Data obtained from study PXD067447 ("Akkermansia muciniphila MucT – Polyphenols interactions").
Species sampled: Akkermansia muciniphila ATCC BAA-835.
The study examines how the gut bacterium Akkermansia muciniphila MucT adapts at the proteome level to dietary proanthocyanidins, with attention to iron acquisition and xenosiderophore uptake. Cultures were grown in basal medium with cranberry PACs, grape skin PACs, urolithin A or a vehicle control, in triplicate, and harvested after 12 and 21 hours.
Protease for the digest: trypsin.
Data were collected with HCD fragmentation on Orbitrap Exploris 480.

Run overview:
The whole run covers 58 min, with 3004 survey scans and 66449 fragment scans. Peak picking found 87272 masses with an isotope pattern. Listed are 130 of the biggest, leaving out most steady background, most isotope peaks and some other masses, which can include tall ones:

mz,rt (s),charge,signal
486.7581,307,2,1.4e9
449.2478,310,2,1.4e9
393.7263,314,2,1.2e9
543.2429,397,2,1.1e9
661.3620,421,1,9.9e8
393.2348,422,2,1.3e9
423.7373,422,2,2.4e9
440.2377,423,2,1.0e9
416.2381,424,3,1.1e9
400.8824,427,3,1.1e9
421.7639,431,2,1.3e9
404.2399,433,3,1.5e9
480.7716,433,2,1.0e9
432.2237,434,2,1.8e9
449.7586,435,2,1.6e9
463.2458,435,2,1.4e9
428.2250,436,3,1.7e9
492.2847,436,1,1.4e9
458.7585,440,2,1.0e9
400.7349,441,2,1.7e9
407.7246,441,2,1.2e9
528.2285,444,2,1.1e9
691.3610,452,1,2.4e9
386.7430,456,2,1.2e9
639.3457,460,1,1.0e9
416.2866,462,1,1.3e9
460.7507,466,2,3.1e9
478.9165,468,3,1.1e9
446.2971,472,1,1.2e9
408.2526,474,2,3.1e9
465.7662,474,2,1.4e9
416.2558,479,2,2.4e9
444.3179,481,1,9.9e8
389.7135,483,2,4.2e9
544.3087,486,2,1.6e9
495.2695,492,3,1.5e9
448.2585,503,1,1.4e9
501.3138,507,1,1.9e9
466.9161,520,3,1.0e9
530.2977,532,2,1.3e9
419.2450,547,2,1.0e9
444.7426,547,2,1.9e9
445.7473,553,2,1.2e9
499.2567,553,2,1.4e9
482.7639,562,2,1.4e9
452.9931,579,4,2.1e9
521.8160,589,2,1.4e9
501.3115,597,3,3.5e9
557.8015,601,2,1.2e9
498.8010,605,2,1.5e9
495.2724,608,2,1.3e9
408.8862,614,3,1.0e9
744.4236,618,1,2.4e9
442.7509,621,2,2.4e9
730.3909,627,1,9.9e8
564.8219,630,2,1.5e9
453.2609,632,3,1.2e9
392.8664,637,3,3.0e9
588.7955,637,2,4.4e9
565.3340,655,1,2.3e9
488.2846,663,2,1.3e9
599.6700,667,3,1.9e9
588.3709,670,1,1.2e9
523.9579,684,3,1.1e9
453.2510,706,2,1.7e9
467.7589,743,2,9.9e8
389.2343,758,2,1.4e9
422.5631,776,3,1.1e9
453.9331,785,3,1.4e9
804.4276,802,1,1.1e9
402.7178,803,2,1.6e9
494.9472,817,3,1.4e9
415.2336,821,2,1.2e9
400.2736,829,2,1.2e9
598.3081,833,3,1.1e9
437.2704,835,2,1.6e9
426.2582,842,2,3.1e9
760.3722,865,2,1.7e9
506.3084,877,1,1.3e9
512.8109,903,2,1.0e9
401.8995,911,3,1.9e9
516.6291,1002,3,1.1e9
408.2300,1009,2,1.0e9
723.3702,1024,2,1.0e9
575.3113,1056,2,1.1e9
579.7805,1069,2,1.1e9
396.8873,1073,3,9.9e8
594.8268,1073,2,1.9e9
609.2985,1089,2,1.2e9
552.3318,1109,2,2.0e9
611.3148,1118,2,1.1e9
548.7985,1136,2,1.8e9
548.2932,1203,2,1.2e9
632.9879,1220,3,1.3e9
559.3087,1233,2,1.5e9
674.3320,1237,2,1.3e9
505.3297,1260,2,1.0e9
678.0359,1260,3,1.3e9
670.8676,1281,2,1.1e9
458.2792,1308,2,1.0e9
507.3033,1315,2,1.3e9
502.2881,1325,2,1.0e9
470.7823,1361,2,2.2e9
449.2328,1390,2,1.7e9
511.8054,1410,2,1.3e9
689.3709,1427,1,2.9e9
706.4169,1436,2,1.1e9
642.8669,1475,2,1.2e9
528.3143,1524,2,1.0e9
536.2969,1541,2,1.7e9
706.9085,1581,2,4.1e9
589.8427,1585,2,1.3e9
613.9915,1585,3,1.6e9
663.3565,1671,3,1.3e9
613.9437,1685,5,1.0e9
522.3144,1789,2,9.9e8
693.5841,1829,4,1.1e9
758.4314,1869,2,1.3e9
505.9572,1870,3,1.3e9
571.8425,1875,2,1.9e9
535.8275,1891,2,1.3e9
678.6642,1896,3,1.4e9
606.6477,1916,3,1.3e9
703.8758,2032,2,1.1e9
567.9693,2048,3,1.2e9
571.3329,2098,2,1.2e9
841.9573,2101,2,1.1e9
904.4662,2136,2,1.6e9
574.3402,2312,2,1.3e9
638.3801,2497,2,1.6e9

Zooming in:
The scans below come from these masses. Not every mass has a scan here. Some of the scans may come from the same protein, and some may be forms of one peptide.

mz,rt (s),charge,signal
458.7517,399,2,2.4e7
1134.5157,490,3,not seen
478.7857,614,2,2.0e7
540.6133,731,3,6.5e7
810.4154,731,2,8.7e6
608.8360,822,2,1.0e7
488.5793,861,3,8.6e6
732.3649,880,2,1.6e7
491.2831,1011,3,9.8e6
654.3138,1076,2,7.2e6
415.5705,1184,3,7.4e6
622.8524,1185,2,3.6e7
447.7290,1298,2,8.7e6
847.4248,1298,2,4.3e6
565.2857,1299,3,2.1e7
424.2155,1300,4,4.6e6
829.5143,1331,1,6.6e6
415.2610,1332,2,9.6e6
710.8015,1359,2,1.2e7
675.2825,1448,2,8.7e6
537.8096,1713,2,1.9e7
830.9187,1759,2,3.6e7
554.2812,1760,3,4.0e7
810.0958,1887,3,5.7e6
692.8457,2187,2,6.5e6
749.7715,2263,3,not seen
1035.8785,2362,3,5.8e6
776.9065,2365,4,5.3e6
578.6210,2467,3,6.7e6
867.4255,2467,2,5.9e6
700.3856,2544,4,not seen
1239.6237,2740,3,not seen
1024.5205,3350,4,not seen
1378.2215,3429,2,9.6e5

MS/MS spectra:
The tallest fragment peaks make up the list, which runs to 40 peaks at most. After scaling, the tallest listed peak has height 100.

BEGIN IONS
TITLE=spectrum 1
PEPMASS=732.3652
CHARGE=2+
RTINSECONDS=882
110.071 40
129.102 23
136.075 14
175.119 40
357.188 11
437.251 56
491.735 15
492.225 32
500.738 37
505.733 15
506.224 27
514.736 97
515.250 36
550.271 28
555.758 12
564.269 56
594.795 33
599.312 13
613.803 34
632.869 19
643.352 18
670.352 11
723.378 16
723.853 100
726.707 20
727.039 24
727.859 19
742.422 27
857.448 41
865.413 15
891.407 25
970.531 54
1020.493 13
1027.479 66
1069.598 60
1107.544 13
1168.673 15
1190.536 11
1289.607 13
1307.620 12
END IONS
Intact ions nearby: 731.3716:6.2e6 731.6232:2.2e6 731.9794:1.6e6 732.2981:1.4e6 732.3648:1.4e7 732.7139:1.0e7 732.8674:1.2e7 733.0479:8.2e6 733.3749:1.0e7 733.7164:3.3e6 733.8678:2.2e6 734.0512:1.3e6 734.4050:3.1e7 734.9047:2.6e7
Interpreted peaks: [(175.119, "y1"), (437.251, "y3"), (865.413, "y7"), (1107.544, "y9"), (1307.620, "y11"), (357.188, "b3"), (599.312, "b5"), (670.352, "b6"), (1027.479, "b9"), (1190.536, "b10"), (1289.607, "b11"), (505.733, "b9-NH3²⁺"), (723.853, "p-NH3²⁺"), (506.224, "internal QDYV"), (136.075, "Imm-Y")]
Proposed peptide: RAELEANQDYVR (confidence 0.99)
From: Tryptophan--tRNA ligase (trpS, B2ULC6)
Likely also present: QSGGRGQYGHVVIDVKPNER/3 at m/z 732.71, with y5 643.352, y6 742.422, y7 857.448, b9 891.407, y8 970.531, y9 1069.598, y10 1168.673

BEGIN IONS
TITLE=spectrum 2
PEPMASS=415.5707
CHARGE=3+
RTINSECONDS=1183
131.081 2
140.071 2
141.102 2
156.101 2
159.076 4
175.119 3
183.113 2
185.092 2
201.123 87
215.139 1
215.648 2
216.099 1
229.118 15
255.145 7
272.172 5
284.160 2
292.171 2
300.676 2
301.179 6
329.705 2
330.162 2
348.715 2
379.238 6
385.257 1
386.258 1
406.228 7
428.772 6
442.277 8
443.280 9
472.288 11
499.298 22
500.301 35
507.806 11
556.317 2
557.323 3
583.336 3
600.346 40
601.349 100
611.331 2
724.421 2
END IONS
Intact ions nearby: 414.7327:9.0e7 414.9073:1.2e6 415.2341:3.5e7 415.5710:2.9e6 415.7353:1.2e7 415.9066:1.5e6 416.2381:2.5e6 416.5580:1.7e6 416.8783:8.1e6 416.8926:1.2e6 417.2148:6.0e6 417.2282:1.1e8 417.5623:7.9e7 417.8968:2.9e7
Interpreted peaks: [(175.119, "y1"), (215.648, "y3²⁺"), (329.705, "y5²⁺"), (379.238, "y6²⁺"), (428.772, "y7²⁺"), (472.288, "y8²⁺"), (507.806, "y9²⁺"), (499.298, "y9-NH3²⁺")]
Proposed peptide: ETASVVLDRVR (confidence 0.90)
From: Tryptophan--tRNA ligase (trpS, B2ULC6)

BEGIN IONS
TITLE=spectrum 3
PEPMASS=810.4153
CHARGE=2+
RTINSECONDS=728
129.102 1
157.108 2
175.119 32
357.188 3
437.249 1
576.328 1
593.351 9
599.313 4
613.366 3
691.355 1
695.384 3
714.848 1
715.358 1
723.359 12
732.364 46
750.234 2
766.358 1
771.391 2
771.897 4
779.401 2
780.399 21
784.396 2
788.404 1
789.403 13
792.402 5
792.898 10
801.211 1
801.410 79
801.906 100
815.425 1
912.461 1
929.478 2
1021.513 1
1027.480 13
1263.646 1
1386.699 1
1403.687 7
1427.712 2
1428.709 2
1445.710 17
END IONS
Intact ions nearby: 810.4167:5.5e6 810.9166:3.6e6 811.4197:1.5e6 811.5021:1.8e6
Against scan 1, the neutral mass is about 156.10 Da heavier. Shared peaks include that scan's b3, b5, b9 and y1. Shifted by that mass: scan 1's b11 to 1445.710 (b12 here), y3 to 593.351 (y4 here), y7 to 1021.513 (y8 here), y9 to 1263.646 (y10 here).
Interpreted peaks: [(175.119, "y1"), (593.351, "y4"), (1021.513, "y8"), (1263.646, "y10"), (732.364, "y12²⁺"), (357.188, "b3"), (599.313, "b5"), (784.396, "b7"), (1027.480, "b9"), (1445.710, "b12"), (723.359, "b12²⁺"), (157.108, "y1-H2O"), (576.328, "y4-NH3"), (691.355, "y5-NH3"), (1427.712, "b12-H2O"), (714.848, "b12-NH3²⁺"), (801.410, "p-H2O²⁺"), (801.906, "p-NH3²⁺"), (1428.709, "b12-H2O 13C")]
Proposed peptide: RAELEANQDYVRR (confidence 0.99)
From: Tryptophan--tRNA ligase (trpS, B2ULC6)

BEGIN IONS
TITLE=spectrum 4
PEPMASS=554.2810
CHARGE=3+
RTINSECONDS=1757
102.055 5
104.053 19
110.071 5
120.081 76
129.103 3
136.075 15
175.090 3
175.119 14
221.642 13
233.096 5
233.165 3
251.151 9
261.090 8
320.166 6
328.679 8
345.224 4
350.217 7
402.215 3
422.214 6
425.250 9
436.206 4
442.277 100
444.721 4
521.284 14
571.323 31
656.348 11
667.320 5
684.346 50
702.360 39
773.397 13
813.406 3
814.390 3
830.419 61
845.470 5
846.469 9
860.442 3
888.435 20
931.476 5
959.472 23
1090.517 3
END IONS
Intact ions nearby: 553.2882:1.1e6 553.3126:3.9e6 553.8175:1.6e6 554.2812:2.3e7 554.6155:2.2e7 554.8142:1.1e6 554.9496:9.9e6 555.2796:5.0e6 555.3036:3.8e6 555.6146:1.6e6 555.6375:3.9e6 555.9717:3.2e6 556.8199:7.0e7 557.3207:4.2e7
Interpreted peaks: [(175.119, "y1"), (345.224, "y3"), (442.277, "y4"), (221.642, "y4²⁺"), (571.323, "y5"), (702.360, "y6"), (773.397, "y7"), (830.419, "y8"), (251.151, "b2"), (350.217, "b3"), (521.284, "b5"), (684.346, "b6"), (888.435, "b8"), (444.721, "b8²⁺"), (959.472, "b9"), (1090.517, "b10"), (425.250, "y4-NH3"), (667.320, "b6-NH3"), (813.406, "b7-H2O"), (814.390, "b7-NH3"), (436.206, "b8-NH3²⁺"), (656.348, "a6"), (860.442, "a8"), (931.476, "a9"), (233.096, "internal ME-CO"), (261.090, "internal ME"), (102.055, "Imm-E"), (104.053, "Imm-M"), (110.071, "Imm-H"), (120.081, "Imm-F"), (136.075, "Imm-Y")]
Proposed peptide: LHVGNYFGAMEPAVR (confidence 0.99)
From: Tryptophan--tRNA ligase (trpS, B2ULC6)

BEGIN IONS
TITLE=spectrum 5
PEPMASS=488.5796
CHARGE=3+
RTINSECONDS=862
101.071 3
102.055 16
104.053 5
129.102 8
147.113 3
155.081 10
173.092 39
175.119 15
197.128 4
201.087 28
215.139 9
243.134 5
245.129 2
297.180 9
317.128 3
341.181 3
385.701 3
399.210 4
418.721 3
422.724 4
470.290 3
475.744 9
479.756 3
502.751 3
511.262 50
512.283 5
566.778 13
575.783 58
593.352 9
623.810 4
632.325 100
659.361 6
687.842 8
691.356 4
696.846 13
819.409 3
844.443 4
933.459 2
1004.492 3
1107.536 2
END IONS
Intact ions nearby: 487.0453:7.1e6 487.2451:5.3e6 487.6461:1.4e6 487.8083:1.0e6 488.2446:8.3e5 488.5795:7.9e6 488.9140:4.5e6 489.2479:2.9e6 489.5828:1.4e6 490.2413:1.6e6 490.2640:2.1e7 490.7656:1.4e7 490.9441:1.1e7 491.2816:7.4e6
Relative to scan 3, this peptide measures about 156.10 Da lighter. Recurring here: that scan's y1 and y4. Shifted by that mass: scan 3's b3 to 201.087 (b2 here).
Interpreted peaks: [(175.119, "y1"), (593.352, "y4"), (297.180, "y4²⁺"), (418.721, "y6²⁺"), (475.744, "y7²⁺"), (511.262, "y8²⁺"), (575.783, "y9²⁺"), (632.325, "y10²⁺"), (696.846, "y11²⁺"), (201.087, "b2"), (691.356, "y5-NH3"), (819.409, "y6-NH3"), (933.459, "y7-NH3"), (1004.492, "y8-NH3"), (502.751, "y8-NH3²⁺"), (566.778, "y9-H2O²⁺"), (623.810, "y10-NH3²⁺"), (687.842, "y11-H2O²⁺"), (173.092, "a2"), (215.139, "internal EL-CO"), (243.134, "internal EL"), (101.071, "Imm-Q"), (102.055, "Imm-E")]
Proposed peptide: AELEANQDYVRR (confidence 0.99)
From: Tryptophan--tRNA ligase (trpS, B2ULC6)

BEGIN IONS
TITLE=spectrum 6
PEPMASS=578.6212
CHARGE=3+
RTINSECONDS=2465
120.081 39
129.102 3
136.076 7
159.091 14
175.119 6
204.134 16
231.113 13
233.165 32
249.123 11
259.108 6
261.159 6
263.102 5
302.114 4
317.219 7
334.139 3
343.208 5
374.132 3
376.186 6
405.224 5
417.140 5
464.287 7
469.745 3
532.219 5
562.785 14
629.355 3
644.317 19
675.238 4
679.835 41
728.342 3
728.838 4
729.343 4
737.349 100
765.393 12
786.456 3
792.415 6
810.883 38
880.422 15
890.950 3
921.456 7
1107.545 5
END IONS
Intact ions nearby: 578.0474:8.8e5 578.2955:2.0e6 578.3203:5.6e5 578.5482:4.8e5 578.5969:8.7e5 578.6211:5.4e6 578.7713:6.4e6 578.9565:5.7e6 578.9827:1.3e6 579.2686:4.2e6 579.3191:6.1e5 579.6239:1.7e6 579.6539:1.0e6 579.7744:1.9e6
Interpreted peaks: [(175.119, "y1"), (343.208, "y3"), (405.224, "y6²⁺"), (469.745, "y7²⁺"), (562.785, "y8²⁺"), (644.317, "y9²⁺"), (679.835, "y10²⁺"), (737.349, "y11²⁺"), (810.883, "y12²⁺"), (261.159, "b2"), (376.186, "b3"), (629.355, "y5-NH3"), (792.415, "y6-NH3"), (921.456, "y7-NH3"), (1107.545, "y8-NH3"), (728.342, "y11-H2O²⁺"), (728.838, "y11-NH3²⁺"), (233.165, "a2"), (263.102, "internal FD"), (334.139, "internal FDA"), (120.081, "Imm-F"), (136.076, "Imm-Y"), (159.091, "Imm-W"), (729.343, "y11-NH3²⁺ 13C")]
Proposed peptide: LFDAYWEYFRPAR (confidence 0.99)
From: Tryptophan--tRNA ligase (trpS, B2ULC6)
Likely also present: EFDWDFIGK/2 at m/z 578.77, with y2 204.134, y3 317.219, y4 464.287, y6 765.393, y7 880.422

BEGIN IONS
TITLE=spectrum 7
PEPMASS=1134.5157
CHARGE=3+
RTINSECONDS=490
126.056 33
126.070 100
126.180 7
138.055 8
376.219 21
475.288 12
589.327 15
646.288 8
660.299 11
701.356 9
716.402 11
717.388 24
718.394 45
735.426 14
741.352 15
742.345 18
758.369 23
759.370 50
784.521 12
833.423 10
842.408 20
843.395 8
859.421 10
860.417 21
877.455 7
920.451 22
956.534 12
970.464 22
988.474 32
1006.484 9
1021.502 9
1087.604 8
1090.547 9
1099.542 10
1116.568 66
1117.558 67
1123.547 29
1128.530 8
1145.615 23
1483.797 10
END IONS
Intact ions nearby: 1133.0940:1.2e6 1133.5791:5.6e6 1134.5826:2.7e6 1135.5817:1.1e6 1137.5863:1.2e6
Interpreted peaks: none
Proposed peptide: none found

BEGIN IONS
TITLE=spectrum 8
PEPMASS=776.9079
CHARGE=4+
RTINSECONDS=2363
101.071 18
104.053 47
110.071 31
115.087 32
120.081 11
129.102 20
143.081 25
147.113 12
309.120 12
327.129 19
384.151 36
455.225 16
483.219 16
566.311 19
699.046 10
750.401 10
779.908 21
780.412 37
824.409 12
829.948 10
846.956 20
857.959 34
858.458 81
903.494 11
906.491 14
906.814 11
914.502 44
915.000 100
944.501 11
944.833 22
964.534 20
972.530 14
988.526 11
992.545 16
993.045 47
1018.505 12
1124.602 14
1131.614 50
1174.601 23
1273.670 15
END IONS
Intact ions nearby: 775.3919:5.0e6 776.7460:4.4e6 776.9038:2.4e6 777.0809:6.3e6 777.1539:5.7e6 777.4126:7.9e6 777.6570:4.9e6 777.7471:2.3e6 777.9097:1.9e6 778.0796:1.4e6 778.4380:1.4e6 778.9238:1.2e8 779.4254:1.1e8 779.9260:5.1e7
Interpreted peaks: [(147.113, "y1"), (1131.614, "y11"), (566.311, "y11²⁺"), (846.956, "y16²⁺"), (903.494, "y17²⁺"), (1124.602, "y21²⁺"), (944.501, "y27³⁺"), (143.081, "b2"), (129.102, "y1-H2O"), (115.087, "a2"), (104.053, "Imm-M"), (110.071, "Imm-H"), (944.833, "y27³⁺ 13C")]
Proposed peptide: AAMDGNLAIYAAHLPLDVHPAYGNNALLAK (confidence 0.60)
From: GTP cyclohydrolase 1 type 2 homolog (Amuc_0007, B2UL65), if the peptide is right

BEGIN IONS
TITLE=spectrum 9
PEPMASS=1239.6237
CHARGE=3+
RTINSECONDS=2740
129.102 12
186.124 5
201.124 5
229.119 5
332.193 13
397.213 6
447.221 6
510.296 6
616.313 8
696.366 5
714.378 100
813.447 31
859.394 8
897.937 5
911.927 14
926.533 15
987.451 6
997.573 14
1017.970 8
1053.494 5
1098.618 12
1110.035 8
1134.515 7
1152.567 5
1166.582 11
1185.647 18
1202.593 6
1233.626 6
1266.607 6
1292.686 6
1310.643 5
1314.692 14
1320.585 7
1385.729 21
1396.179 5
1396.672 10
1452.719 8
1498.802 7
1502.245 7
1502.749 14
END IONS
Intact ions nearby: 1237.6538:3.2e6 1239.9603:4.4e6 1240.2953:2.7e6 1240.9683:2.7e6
Interpreted peaks: [(332.193, "y3"), (447.221, "y4"), (714.378, "y7"), (813.447, "y8"), (926.533, "y9"), (997.573, "y10"), (1098.618, "y11"), (1185.647, "y12"), (1314.692, "y13"), (1385.729, "y14"), (1498.802, "y15"), (229.119, "b2"), (616.313, "b6"), (859.394, "b8"), (987.451, "b9"), (1134.515, "b10"), (1320.585, "b12"), (911.927, "b17²⁺"), (1017.970, "b19²⁺"), (1053.494, "b20²⁺"), (1110.035, "b21²⁺"), (1166.582, "b22²⁺"), (1266.607, "b24²⁺"), (1396.179, "b27²⁺"), (1452.719, "b28²⁺"), (1502.245, "b29²⁺"), (129.102, "y1-H2O"), (696.366, "y7-H2O"), (201.124, "a2"), (1233.626, "p-H2O³⁺"), (186.124, "internal GK"), (510.296, "internal PDALI"), (1396.672, "b27²⁺ 13C"), (1502.749, "b29²⁺ 13C")]
Proposed peptide: DLAGKMNEQFGEGTCKLPDALIAESTAIVPGLDGQK (confidence 0.99)
From: Tryptophan--tRNA ligase (trpS, B2ULC6)

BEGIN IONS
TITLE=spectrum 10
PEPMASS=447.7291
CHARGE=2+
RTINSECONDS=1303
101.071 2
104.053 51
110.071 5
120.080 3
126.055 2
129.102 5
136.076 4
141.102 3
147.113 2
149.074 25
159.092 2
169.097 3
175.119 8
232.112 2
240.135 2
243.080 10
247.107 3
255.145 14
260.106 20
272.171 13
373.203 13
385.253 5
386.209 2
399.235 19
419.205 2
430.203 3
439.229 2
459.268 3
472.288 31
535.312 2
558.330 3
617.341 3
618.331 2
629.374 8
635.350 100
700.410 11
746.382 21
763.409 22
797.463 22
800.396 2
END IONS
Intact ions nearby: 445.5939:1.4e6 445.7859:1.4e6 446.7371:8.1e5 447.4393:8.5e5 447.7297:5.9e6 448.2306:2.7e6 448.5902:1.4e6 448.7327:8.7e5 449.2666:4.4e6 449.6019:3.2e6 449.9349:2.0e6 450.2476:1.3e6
Interpreted peaks: [(175.119, "y1"), (272.171, "y2"), (385.253, "y3"), (472.288, "y4"), (635.350, "y5"), (763.409, "y6"), (260.106, "b2"), (255.145, "y2-NH3"), (617.341, "y5-H2O"), (746.382, "y6-NH3"), (373.203, "y6-H2O²⁺"), (243.080, "b2-NH3"), (232.112, "a2"), (101.071, "Imm-Q"), (104.053, "Imm-M"), (136.076, "Imm-Y")]
Proposed peptide: MQYSLPR (confidence 0.99)
From: GTPase HflX (hflX, B2UPE7)

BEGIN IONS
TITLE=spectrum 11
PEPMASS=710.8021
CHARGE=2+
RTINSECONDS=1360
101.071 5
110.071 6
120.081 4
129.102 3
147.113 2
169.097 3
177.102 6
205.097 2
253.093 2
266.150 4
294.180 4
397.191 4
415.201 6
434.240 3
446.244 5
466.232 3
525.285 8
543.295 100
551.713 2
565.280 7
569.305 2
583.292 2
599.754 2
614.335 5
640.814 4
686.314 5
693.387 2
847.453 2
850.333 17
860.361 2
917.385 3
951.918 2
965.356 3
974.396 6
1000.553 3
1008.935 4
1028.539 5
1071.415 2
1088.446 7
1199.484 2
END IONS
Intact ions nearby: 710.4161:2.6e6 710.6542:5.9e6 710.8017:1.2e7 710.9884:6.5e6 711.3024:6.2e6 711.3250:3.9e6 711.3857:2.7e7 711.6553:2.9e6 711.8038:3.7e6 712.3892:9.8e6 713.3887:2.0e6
Interpreted peaks: [(147.113, "y1"), (294.180, "y2"), (466.232, "y4"), (686.314, "y6"), (860.361, "y7"), (917.385, "y8"), (974.396, "y9"), (1088.446, "y10"), (205.097, "b2"), (129.102, "y1-H2O"), (1071.415, "y10-NH3"), (1199.484, "y11-NH3"), (599.754, "y11-H2O²⁺"), (177.102, "a2"), (101.071, "Imm-Q"), (120.081, "Imm-F")]
Proposed peptide: GFQNGGC[+71.0371]GYGDFK (confidence 0.90)
From: Tryptophan--tRNA ligase (trpS, B2ULC6)

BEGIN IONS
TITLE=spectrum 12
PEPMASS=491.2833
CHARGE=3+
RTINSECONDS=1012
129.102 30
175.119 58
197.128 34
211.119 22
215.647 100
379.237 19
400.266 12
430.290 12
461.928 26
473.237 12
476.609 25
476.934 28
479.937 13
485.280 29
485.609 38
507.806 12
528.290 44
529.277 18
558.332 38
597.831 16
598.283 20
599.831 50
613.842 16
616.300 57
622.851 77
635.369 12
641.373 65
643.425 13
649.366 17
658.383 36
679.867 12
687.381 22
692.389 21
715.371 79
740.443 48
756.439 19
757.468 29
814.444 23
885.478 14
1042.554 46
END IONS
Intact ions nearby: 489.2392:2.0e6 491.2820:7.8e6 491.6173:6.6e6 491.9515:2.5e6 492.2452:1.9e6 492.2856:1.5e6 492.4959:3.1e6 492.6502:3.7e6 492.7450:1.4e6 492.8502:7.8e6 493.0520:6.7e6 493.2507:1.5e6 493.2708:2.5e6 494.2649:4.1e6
Relative to scan 2, the neutral mass is about 227.14 Da heavier. Recurring here: that scan's y1, y3²⁺, y6²⁺ and y9²⁺.
Interpreted peaks: [(175.119, "y1"), (430.290, "y3"), (215.647, "y3²⁺"), (757.468, "y6"), (379.237, "y6²⁺"), (507.806, "y9²⁺"), (558.332, "y10²⁺"), (622.851, "y11²⁺"), (529.277, "b5"), (616.300, "b6"), (715.371, "b7"), (814.444, "b8"), (1042.554, "b10"), (599.831, "b11²⁺"), (649.366, "b12²⁺"), (528.290, "y4-NH3"), (641.373, "y5-NH3"), (740.443, "y6-NH3"), (613.842, "y11-H2O²⁺"), (692.389, "y12-NH3²⁺"), (211.119, "b2-NH3"), (687.381, "a7"), (485.280, "p-H2O³⁺"), (485.609, "p-NH3³⁺")]
Proposed peptide: ARETASVVLDRVR (confidence 0.99)
From: Tryptophan--tRNA ligase (trpS, B2ULC6)

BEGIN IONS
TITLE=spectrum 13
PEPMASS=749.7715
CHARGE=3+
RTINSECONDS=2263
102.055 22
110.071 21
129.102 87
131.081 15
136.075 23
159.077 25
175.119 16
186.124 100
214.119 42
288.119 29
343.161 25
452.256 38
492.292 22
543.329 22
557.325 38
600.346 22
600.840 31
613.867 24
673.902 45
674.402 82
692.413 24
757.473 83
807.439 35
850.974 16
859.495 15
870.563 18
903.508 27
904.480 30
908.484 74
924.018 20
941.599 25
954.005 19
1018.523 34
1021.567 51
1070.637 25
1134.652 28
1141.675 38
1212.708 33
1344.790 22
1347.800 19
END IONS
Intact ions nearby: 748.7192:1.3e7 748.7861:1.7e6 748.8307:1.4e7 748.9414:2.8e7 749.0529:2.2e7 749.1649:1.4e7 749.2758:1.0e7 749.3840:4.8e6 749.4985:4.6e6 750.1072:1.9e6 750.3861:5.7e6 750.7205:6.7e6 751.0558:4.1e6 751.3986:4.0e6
Interpreted peaks: [(175.119, "y1"), (492.292, "y4"), (692.413, "y6"), (807.439, "y7"), (908.484, "y8"), (1021.567, "y9"), (1134.652, "y10"), (1344.790, "y12"), (903.508, "b8"), (452.256, "b8²⁺"), (557.325, "b10²⁺"), (613.867, "b11²⁺"), (674.402, "y6-H2O"), (102.055, "Imm-E"), (110.071, "Imm-H")]
Proposed peptide: KIELPHGQPLLLTDTVGFIR (confidence 0.90)
From: GTPase HflX (hflX, B2UPE7)

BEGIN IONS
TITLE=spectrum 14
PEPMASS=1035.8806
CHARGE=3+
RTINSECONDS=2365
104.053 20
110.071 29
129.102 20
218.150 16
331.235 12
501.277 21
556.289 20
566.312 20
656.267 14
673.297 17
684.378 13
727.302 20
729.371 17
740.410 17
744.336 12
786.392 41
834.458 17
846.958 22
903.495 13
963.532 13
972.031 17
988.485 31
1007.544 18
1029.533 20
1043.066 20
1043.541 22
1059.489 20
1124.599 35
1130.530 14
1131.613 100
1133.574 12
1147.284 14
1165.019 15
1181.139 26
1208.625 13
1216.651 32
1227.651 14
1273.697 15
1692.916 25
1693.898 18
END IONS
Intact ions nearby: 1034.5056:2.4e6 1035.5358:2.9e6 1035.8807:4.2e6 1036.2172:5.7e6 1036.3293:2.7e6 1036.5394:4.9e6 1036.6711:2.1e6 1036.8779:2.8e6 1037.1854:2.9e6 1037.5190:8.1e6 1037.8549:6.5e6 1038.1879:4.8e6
Interpreted peaks: [(218.150, "y2"), (331.235, "y3"), (963.532, "y9"), (1131.613, "y11"), (566.312, "y11²⁺"), (684.378, "y13²⁺"), (1692.916, "y16"), (846.958, "y16²⁺"), (903.495, "y17²⁺"), (972.031, "y18²⁺"), (1007.544, "y19²⁺"), (1043.066, "y20²⁺"), (1124.599, "y21²⁺"), (1181.139, "y22²⁺"), (1216.651, "y23²⁺"), (673.297, "b7"), (744.336, "b8"), (129.102, "y1-H2O"), (656.267, "b7-NH3"), (727.302, "b8-NH3"), (1029.533, "p-H2O³⁺"), (104.053, "Imm-M"), (110.071, "Imm-H")]
Proposed peptide: AAMDGNLAIYAAHLPLDVHPAYGNNALLAK selected as M+1 (confidence 0.90)
From: GTP cyclohydrolase 1 type 2 homolog (Amuc_0007, B2UL65)

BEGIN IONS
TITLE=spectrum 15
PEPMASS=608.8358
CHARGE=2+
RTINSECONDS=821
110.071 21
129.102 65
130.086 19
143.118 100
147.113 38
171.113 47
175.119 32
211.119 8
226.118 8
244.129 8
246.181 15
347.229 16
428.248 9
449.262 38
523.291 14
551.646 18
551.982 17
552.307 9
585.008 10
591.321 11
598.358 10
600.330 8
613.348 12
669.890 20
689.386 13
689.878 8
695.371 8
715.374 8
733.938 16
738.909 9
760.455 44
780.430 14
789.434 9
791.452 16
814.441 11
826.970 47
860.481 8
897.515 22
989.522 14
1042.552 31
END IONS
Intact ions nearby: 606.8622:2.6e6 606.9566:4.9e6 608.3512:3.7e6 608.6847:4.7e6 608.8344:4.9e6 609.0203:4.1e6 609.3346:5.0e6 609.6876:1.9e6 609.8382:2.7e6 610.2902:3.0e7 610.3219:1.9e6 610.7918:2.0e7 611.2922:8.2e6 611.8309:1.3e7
Compared with scan 12, the neutral mass is about 255.17 Da lighter. Shared peaks include that scan's b7, b8, b10 and y1.
Interpreted peaks: [(175.119, "y1"), (860.481, "y8"), (989.522, "y9"), (715.374, "b7"), (814.441, "b8"), (1042.552, "b10"), (211.119, "b2-NH3")]
Proposed peptide: ARETASVVLDR (confidence 0.90)
From: Tryptophan--tRNA ligase (trpS, B2ULC6)
Likely also present: AVADKLAEKHGGSIVTVK/3 at m/z 608.35, with y1 147.113, b2 171.113, y2 246.181, y3 347.229, b6 598.358, y8 760.455, y9 897.515

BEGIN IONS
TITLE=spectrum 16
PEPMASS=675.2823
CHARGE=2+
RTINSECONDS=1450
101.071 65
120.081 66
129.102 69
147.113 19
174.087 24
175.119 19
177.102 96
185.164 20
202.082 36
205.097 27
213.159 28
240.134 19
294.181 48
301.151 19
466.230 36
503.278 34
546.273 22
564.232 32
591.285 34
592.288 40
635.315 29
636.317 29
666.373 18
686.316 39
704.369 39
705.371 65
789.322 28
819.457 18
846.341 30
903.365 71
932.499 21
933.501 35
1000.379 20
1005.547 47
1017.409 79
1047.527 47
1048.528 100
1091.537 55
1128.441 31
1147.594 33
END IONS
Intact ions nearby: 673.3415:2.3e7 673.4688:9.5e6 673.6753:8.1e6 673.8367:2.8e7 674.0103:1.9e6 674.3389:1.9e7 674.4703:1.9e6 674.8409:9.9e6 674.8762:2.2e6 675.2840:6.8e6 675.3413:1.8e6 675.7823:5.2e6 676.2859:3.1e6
Relative to scan 11, this peptide measures about 71.04 Da lighter. Recurring here: scan 11's b2, y1, y2, y4 and y6. Shifted by that mass: scan 11's y7 to 789.322, y8 to 846.341, y9 to 903.365, y10 to 1017.409.
Interpreted peaks: [(147.113, "y1"), (294.181, "y2"), (466.230, "y4"), (686.316, "y6"), (789.322, "y7"), (846.341, "y8"), (903.365, "y9"), (1017.409, "y10"), (205.097, "b2"), (129.102, "y1-H2O"), (1000.379, "y10-NH3"), (1128.441, "y11-NH3"), (564.232, "y11-H2O²⁺"), (177.102, "a2"), (101.071, "Imm-Q"), (120.081, "Imm-F")]
Proposed peptide: GFQNGGCGYGDFK (confidence 0.99)
From: Tryptophan--tRNA ligase (trpS, B2ULC6)

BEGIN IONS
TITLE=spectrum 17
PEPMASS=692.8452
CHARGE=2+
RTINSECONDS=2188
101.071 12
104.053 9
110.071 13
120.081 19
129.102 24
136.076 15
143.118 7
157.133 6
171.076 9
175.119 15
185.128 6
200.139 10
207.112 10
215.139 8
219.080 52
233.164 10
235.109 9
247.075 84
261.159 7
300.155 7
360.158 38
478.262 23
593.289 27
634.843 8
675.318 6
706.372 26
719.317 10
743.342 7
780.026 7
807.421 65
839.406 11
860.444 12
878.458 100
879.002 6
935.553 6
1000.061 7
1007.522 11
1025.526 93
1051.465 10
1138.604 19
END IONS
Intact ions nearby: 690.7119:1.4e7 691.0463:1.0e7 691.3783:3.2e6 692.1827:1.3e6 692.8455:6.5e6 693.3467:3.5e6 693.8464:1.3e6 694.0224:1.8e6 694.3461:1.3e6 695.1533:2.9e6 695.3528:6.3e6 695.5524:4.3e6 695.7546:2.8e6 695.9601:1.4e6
Interpreted peaks: [(175.119, "y1"), (478.262, "y4"), (593.289, "y5"), (706.372, "y6"), (807.421, "y7"), (878.458, "y8"), (1025.526, "y9"), (1138.604, "y10"), (247.075, "b2"), (360.158, "b3"), (860.444, "y8-H2O"), (1007.522, "y9-H2O"), (219.080, "a2"), (215.139, "internal TL"), (233.164, "internal LF-CO"), (261.159, "internal LF"), (104.053, "Imm-M"), (120.081, "Imm-F")]
Proposed peptide: DMLFATLDTTTR (confidence 0.99)
From: GTPase HflX (hflX, B2UPE7)

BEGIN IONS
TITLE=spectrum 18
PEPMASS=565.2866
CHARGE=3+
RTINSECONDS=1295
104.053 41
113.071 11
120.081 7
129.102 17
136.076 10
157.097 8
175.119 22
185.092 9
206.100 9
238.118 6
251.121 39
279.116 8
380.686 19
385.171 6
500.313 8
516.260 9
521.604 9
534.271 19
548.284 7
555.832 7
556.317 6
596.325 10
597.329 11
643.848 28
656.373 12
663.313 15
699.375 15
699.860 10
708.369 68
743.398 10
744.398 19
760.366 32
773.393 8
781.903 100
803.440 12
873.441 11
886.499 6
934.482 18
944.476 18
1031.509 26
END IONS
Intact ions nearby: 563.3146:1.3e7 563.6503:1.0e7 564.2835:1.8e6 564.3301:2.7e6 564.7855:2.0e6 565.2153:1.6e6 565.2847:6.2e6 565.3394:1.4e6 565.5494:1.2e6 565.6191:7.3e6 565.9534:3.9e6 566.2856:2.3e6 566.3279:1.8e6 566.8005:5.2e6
Interpreted peaks: [(175.119, "y1"), (534.271, "y4"), (663.313, "y5"), (760.366, "y6"), (380.686, "y6²⁺"), (643.848, "y10²⁺"), (708.369, "y11²⁺"), (781.903, "y12²⁺"), (521.604, "y12³⁺"), (279.116, "b2"), (934.482, "b7"), (516.260, "y4-H2O"), (699.860, "y11-NH3²⁺"), (773.393, "y12-NH3²⁺"), (251.121, "a2"), (104.053, "Imm-M"), (120.081, "Imm-F")]
Proposed peptide: MFEIREKPEMVER (confidence 0.99)
From: GTPase HflX (hflX, B2UPE7)

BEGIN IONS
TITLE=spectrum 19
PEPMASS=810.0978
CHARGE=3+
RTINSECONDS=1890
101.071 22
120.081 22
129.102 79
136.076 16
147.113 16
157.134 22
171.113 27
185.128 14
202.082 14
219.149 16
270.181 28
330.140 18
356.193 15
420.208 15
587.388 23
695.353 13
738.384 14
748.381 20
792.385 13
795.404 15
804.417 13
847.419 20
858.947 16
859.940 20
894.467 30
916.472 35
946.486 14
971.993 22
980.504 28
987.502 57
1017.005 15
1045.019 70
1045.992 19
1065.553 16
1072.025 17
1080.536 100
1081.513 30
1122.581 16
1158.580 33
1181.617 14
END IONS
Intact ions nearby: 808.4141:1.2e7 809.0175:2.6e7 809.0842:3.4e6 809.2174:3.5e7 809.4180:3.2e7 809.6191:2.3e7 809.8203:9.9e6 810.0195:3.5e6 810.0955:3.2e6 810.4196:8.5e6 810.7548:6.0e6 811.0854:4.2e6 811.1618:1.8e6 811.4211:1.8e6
Interpreted peaks: [(147.113, "y1"), (420.208, "y4"), (847.419, "y9"), (946.486, "y10"), (738.384, "y16²⁺"), (795.404, "y17²⁺"), (859.940, "y18²⁺"), (916.472, "y19²⁺"), (980.504, "y20²⁺"), (1065.553, "y22²⁺"), (1122.581, "y23²⁺"), (185.128, "b2"), (356.193, "b4"), (129.102, "y1-H2O"), (971.993, "y20-NH3²⁺"), (157.134, "a2"), (804.417, "p-NH3³⁺"), (330.140, "internal NGGT"), (101.071, "Imm-Q")]
Proposed peptide: ALNGLQLENGGTVSKVAAAVDGSEK (confidence 0.99)
From: GTP cyclohydrolase 1 type 2 homolog (Amuc_0007, B2UL65)

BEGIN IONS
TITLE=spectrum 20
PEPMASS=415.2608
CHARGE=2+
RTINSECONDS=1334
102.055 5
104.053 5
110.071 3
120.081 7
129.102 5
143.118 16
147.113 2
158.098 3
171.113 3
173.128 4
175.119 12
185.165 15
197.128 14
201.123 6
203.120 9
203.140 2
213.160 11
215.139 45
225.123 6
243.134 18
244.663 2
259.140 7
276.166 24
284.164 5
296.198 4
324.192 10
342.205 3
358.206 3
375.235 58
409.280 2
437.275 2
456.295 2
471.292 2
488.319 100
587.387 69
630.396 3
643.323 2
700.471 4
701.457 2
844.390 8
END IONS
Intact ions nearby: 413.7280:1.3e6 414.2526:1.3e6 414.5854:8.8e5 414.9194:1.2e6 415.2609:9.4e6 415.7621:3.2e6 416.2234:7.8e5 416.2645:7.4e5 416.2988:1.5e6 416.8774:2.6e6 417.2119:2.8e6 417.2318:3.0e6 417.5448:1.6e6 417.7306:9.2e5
Interpreted peaks: [(175.119, "y1"), (276.166, "y2"), (375.235, "y3"), (488.319, "y4"), (244.663, "y4²⁺"), (587.387, "y5"), (700.471, "y6"), (243.134, "b2"), (342.205, "b3"), (259.140, "y2-NH3"), (358.206, "y3-NH3"), (471.292, "y4-NH3"), (225.123, "b2-H2O"), (324.192, "b3-H2O"), (437.275, "b4-H2O"), (102.055, "a1"), (215.139, "a2"), (173.128, "internal VT-CO"), (185.165, "internal LV-CO"), (201.123, "internal VT"), (213.160, "internal LV")]
Proposed peptide: ELVLVTR (confidence 0.99)
From: GTPase HflX (hflX, B2UPE7)

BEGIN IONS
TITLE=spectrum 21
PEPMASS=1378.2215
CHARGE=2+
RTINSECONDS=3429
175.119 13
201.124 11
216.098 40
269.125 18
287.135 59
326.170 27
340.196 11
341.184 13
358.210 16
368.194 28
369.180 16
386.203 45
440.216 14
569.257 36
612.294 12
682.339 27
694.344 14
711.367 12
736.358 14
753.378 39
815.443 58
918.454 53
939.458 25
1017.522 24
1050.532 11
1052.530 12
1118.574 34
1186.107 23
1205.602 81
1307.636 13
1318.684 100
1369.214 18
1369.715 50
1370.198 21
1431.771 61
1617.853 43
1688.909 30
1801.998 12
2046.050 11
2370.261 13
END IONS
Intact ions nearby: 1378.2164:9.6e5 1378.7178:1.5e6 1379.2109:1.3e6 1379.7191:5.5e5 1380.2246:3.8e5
Interpreted peaks: [(175.119, "y1"), (815.443, "y7"), (918.454, "y8"), (1017.522, "y9"), (1118.574, "y10"), (1205.602, "y11"), (1318.684, "y12"), (1431.771, "y13"), (1617.853, "y14"), (216.098, "b2"), (287.135, "b3"), (386.203, "b4"), (612.294, "b6"), (711.367, "b7"), (269.125, "b3-H2O"), (368.194, "b4-H2O"), (369.180, "b4-NH3"), (694.344, "b7-NH3"), (1307.636, "b12-NH3"), (358.210, "a4"), (1369.214, "p-H2O²⁺"), (201.124, "internal LS"), (326.170, "internal VPE"), (440.216, "internal PEVN"), (569.257, "internal PEVNE"), (682.339, "internal PEVNEL"), (1369.715, "p-H2O²⁺ 13C")]
Proposed peptide: QSAVPEVNELAWILSTVCPMGLLER (confidence 0.90)
From: Tryptophan--tRNA ligase (trpS, B2ULC6)

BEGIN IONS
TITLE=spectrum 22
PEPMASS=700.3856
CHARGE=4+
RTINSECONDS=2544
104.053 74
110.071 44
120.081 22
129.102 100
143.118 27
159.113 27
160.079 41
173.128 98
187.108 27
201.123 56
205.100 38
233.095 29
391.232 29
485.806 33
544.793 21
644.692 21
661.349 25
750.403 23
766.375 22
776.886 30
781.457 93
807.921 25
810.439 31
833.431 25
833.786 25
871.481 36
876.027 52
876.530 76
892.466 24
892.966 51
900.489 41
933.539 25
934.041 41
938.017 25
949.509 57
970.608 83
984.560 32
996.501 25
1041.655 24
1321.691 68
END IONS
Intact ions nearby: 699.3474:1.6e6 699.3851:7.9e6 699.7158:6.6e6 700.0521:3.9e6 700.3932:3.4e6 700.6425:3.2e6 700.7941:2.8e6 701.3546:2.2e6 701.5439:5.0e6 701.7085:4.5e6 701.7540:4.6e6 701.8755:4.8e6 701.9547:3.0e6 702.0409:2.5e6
Interpreted peaks: [(781.457, "y7"), (391.232, "y7²⁺"), (1321.691, "y12"), (661.349, "y12²⁺"), (833.786, "y23³⁺"), (871.481, "y24³⁺"), (900.489, "y25³⁺"), (187.108, "b2"), (159.113, "a2"), (110.071, "Imm-H")]
Proposed peptide: VSIGSLHLDSLNLKPGEWAPIRPDAL (confidence 0.60)
From: Pseudouridine synthase (Amuc_1442, B2UKZ1), if the peptide is right

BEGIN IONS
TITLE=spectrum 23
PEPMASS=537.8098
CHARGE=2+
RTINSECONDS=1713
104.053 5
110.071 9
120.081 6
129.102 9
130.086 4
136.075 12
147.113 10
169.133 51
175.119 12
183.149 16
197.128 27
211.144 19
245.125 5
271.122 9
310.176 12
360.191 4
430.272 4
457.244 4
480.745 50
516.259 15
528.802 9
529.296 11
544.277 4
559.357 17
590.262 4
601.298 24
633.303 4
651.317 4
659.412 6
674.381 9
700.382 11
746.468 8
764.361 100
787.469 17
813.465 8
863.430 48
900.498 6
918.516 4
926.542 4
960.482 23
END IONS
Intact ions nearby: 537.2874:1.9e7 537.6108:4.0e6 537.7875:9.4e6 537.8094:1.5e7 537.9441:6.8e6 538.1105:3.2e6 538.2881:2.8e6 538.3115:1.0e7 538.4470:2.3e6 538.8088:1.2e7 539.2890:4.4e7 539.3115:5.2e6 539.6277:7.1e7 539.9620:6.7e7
Interpreted peaks: [(175.119, "y1"), (559.357, "y5"), (674.381, "y6"), (787.469, "y7"), (516.259, "b4"), (700.382, "b6"), (813.465, "b7"), (900.498, "b8"), (245.125, "y2-NH3"), (926.542, "y8-NH3"), (271.122, "b2-NH3"), (528.802, "p-H2O²⁺"), (529.296, "p-NH3²⁺"), (104.053, "Imm-M")]
Proposed peptide: MRLDALLSR (confidence 0.99)
From: Pseudouridine synthase (Amuc_1442, B2UKZ1)
Likely also present: LPVYGSFYK/2 at m/z 537.29, with y1 147.113, b2 211.144, y2 310.176, y3 457.244, y4 544.277, y5 601.298, y6 764.361, y7 863.430, y8 960.482

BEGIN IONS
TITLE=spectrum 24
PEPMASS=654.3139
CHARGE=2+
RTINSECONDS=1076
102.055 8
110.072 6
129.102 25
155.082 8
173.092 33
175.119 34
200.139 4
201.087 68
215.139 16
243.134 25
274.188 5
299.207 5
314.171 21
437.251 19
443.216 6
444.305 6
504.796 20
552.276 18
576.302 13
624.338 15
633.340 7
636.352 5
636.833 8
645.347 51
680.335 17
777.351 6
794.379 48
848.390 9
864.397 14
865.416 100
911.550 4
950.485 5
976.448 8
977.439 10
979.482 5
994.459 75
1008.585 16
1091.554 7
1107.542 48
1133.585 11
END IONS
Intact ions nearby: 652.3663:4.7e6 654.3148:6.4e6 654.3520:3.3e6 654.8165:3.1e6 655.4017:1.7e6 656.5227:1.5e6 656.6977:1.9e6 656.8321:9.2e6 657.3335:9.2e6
Against scan 1, this peptide measures about 156.10 Da lighter. Shared peaks include scan 1's y1, y3, y7 and y9. Moved by the same mass: that scan's b3 to 201.087 (b2 here), b5 to 443.216 (b4 here).
Interpreted peaks: [(175.119, "y1"), (274.188, "y2"), (437.251, "y3"), (552.276, "y4"), (680.335, "y5"), (794.379, "y6"), (865.416, "y7"), (994.459, "y8"), (1107.542, "y9"), (201.087, "b2"), (314.171, "b3"), (443.216, "b4"), (777.351, "y6-NH3"), (848.390, "y7-NH3"), (976.448, "y8-H2O"), (977.439, "y8-NH3"), (173.092, "a2"), (215.139, "internal EL-CO"), (243.134, "internal EL"), (102.055, "Imm-E")]
Proposed peptide: AELEANQDYVR (confidence 0.99)
From: Tryptophan--tRNA ligase (trpS, B2ULC6)

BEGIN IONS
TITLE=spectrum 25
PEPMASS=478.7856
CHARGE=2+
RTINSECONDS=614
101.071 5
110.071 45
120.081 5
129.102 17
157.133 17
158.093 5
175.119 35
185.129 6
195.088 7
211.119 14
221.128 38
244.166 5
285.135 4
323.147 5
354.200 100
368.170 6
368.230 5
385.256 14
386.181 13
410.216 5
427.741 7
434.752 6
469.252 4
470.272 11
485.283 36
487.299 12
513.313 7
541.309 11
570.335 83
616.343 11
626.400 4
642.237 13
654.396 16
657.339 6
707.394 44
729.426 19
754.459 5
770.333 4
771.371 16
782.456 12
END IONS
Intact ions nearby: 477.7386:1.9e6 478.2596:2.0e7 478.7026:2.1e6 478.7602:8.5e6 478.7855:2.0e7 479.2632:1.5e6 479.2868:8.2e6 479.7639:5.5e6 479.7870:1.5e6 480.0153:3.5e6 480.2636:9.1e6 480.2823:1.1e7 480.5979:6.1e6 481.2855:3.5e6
Interpreted peaks: [(175.119, "y1"), (487.299, "y4"), (616.343, "y5"), (729.426, "y6"), (470.272, "b4"), (541.309, "b5"), (654.396, "b6"), (782.456, "b7"), (158.093, "y1-NH3"), (434.752, "y7-NH3²⁺"), (211.119, "b2-NH3"), (626.400, "a6"), (754.459, "a7"), (101.071, "Imm-Q")]
Proposed peptide: ARIEAIQR (confidence 0.99)
From: GTPase HflX (hflX, B2UPE7)
Likely also present: TFHGQPLR/2 at m/z 478.26, with y3 385.256, b3 386.181, y4 513.313, y5 570.335, y6 707.394

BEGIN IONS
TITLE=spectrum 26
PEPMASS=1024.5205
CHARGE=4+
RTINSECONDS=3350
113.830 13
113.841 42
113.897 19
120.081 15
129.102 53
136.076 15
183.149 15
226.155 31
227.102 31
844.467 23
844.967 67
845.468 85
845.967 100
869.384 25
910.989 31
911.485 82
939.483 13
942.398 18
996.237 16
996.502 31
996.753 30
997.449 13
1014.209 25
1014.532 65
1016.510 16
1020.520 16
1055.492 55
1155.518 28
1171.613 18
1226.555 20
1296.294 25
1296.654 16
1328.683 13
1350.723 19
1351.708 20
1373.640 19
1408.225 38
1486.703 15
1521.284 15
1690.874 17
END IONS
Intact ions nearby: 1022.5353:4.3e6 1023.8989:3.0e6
Interpreted peaks: [(869.384, "y7"), (997.449, "y8"), (1155.518, "y10"), (1226.555, "y11"), (1373.640, "y12"), (1486.703, "y13"), (1408.225, "y25²⁺"), (1014.209, "y27³⁺"), (1055.492, "b10"), (1350.723, "y24-H2O²⁺"), (1296.654, "b24-NH3²⁺"), (183.149, "a2"), (120.081, "Imm-F"), (136.076, "Imm-Y")]
Proposed peptide: IPTDSTPVEDPKPTEGSVILQLYKLFASAQGYEDMVR (confidence 0.60)
From: Tryptophan--tRNA ligase (trpS, B2ULC6), if the peptide is right

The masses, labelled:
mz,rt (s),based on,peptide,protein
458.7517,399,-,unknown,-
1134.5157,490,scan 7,unknown,-
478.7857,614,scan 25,ARIEAIQR,hflX
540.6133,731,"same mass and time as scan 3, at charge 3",RAELEANQDYVRR,trpS
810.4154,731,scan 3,RAELEANQDYVRR,trpS
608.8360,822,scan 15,ARETASVVLDR,trpS
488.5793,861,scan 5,AELEANQDYVRR,trpS
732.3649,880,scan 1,RAELEANQDYVR,trpS
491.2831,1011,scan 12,ARETASVVLDRVR,trpS
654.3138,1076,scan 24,AELEANQDYVR,trpS
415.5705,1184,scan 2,ETASVVLDRVR,trpS
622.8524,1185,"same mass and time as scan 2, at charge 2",ETASVVLDRVR,trpS
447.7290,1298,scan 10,MQYSLPR,hflX
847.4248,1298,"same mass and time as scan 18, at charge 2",MFEIREKPEMVER,hflX
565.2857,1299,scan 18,MFEIREKPEMVER,hflX
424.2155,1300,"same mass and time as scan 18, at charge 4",MFEIREKPEMVER,hflX
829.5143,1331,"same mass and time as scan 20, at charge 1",ELVLVTR,hflX
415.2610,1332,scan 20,ELVLVTR,hflX
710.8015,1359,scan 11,GFQNGGC[+71.0371]GYGDFK,trpS
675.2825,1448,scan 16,GFQNGGCGYGDFK,trpS
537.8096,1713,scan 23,MRLDALLSR,Pseudouridine synthase (B2UKZ1)
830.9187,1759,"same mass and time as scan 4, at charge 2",LHVGNYFGAMEPAVR,trpS
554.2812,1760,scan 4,LHVGNYFGAMEPAVR,trpS
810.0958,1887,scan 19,ALNGLQLENGGTVSKVAAAVDGSEK,GTP cyclohydrolase 1 type 2 homolog (B2UL65)
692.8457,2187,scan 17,DMLFATLDTTTR,hflX
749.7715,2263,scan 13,KIELPHGQPLLLTDTVGFIR,hflX
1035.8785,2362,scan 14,AAMDGNLAIYAAHLPLDVHPAYGNNALLAK selected as M+1,GTP cyclohydrolase 1 type 2 homolog (B2UL65)
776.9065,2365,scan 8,AAMDGNLAIYAAHLPLDVHPAYGNNALLAK (uncertain),"GTP cyclohydrolase 1 type 2 homolog (B2UL65), if the peptide is right"
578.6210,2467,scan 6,LFDAYWEYFRPAR,trpS
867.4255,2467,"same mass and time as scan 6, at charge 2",LFDAYWEYFRPAR,trpS
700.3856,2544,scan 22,VSIGSLHLDSLNLKPGEWAPIRPDAL (uncertain),"Pseudouridine synthase (B2UKZ1), if the peptide is right"
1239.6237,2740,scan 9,DLAGKMNEQFGEGTCKLPDALIAESTAIVPGLDGQK,trpS
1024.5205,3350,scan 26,IPTDSTPVEDPKPTEGSVILQLYKLFASAQGYEDMVR (uncertain),"trpS, if the peptide is right"
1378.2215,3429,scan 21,QSAVPEVNELAWILSTVCPMGLLER,trpS

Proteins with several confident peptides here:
- Scans 1, 2, 3, 4, 5, 6, 9, 11, 12, 15, 16, 21 and 24: 12 peptides of Tryptophan--tRNA ligase (trpS, B2ULC6). These scans cover residues 13-27, 79-103, 155-190, 252-264, 267-279, 282-294 and 303-315 of its 321 residues. Scan 26 may belong here too.
- Scans 10, 13, 17, 18, 20 and 25: 6 peptides of GTPase HflX (hflX, B2UPE7). These scans cover residues 1-13, 135-141, 183-197 and 240-271 of its 437 residues.
- Scans 14 and 19: 2 peptides of GTP cyclohydrolase 1 type 2 homolog (Amuc_0007, B2UL65). These scans cover residues 28-52 and 89-118 of its 259 residues. Scan 8 may belong here too.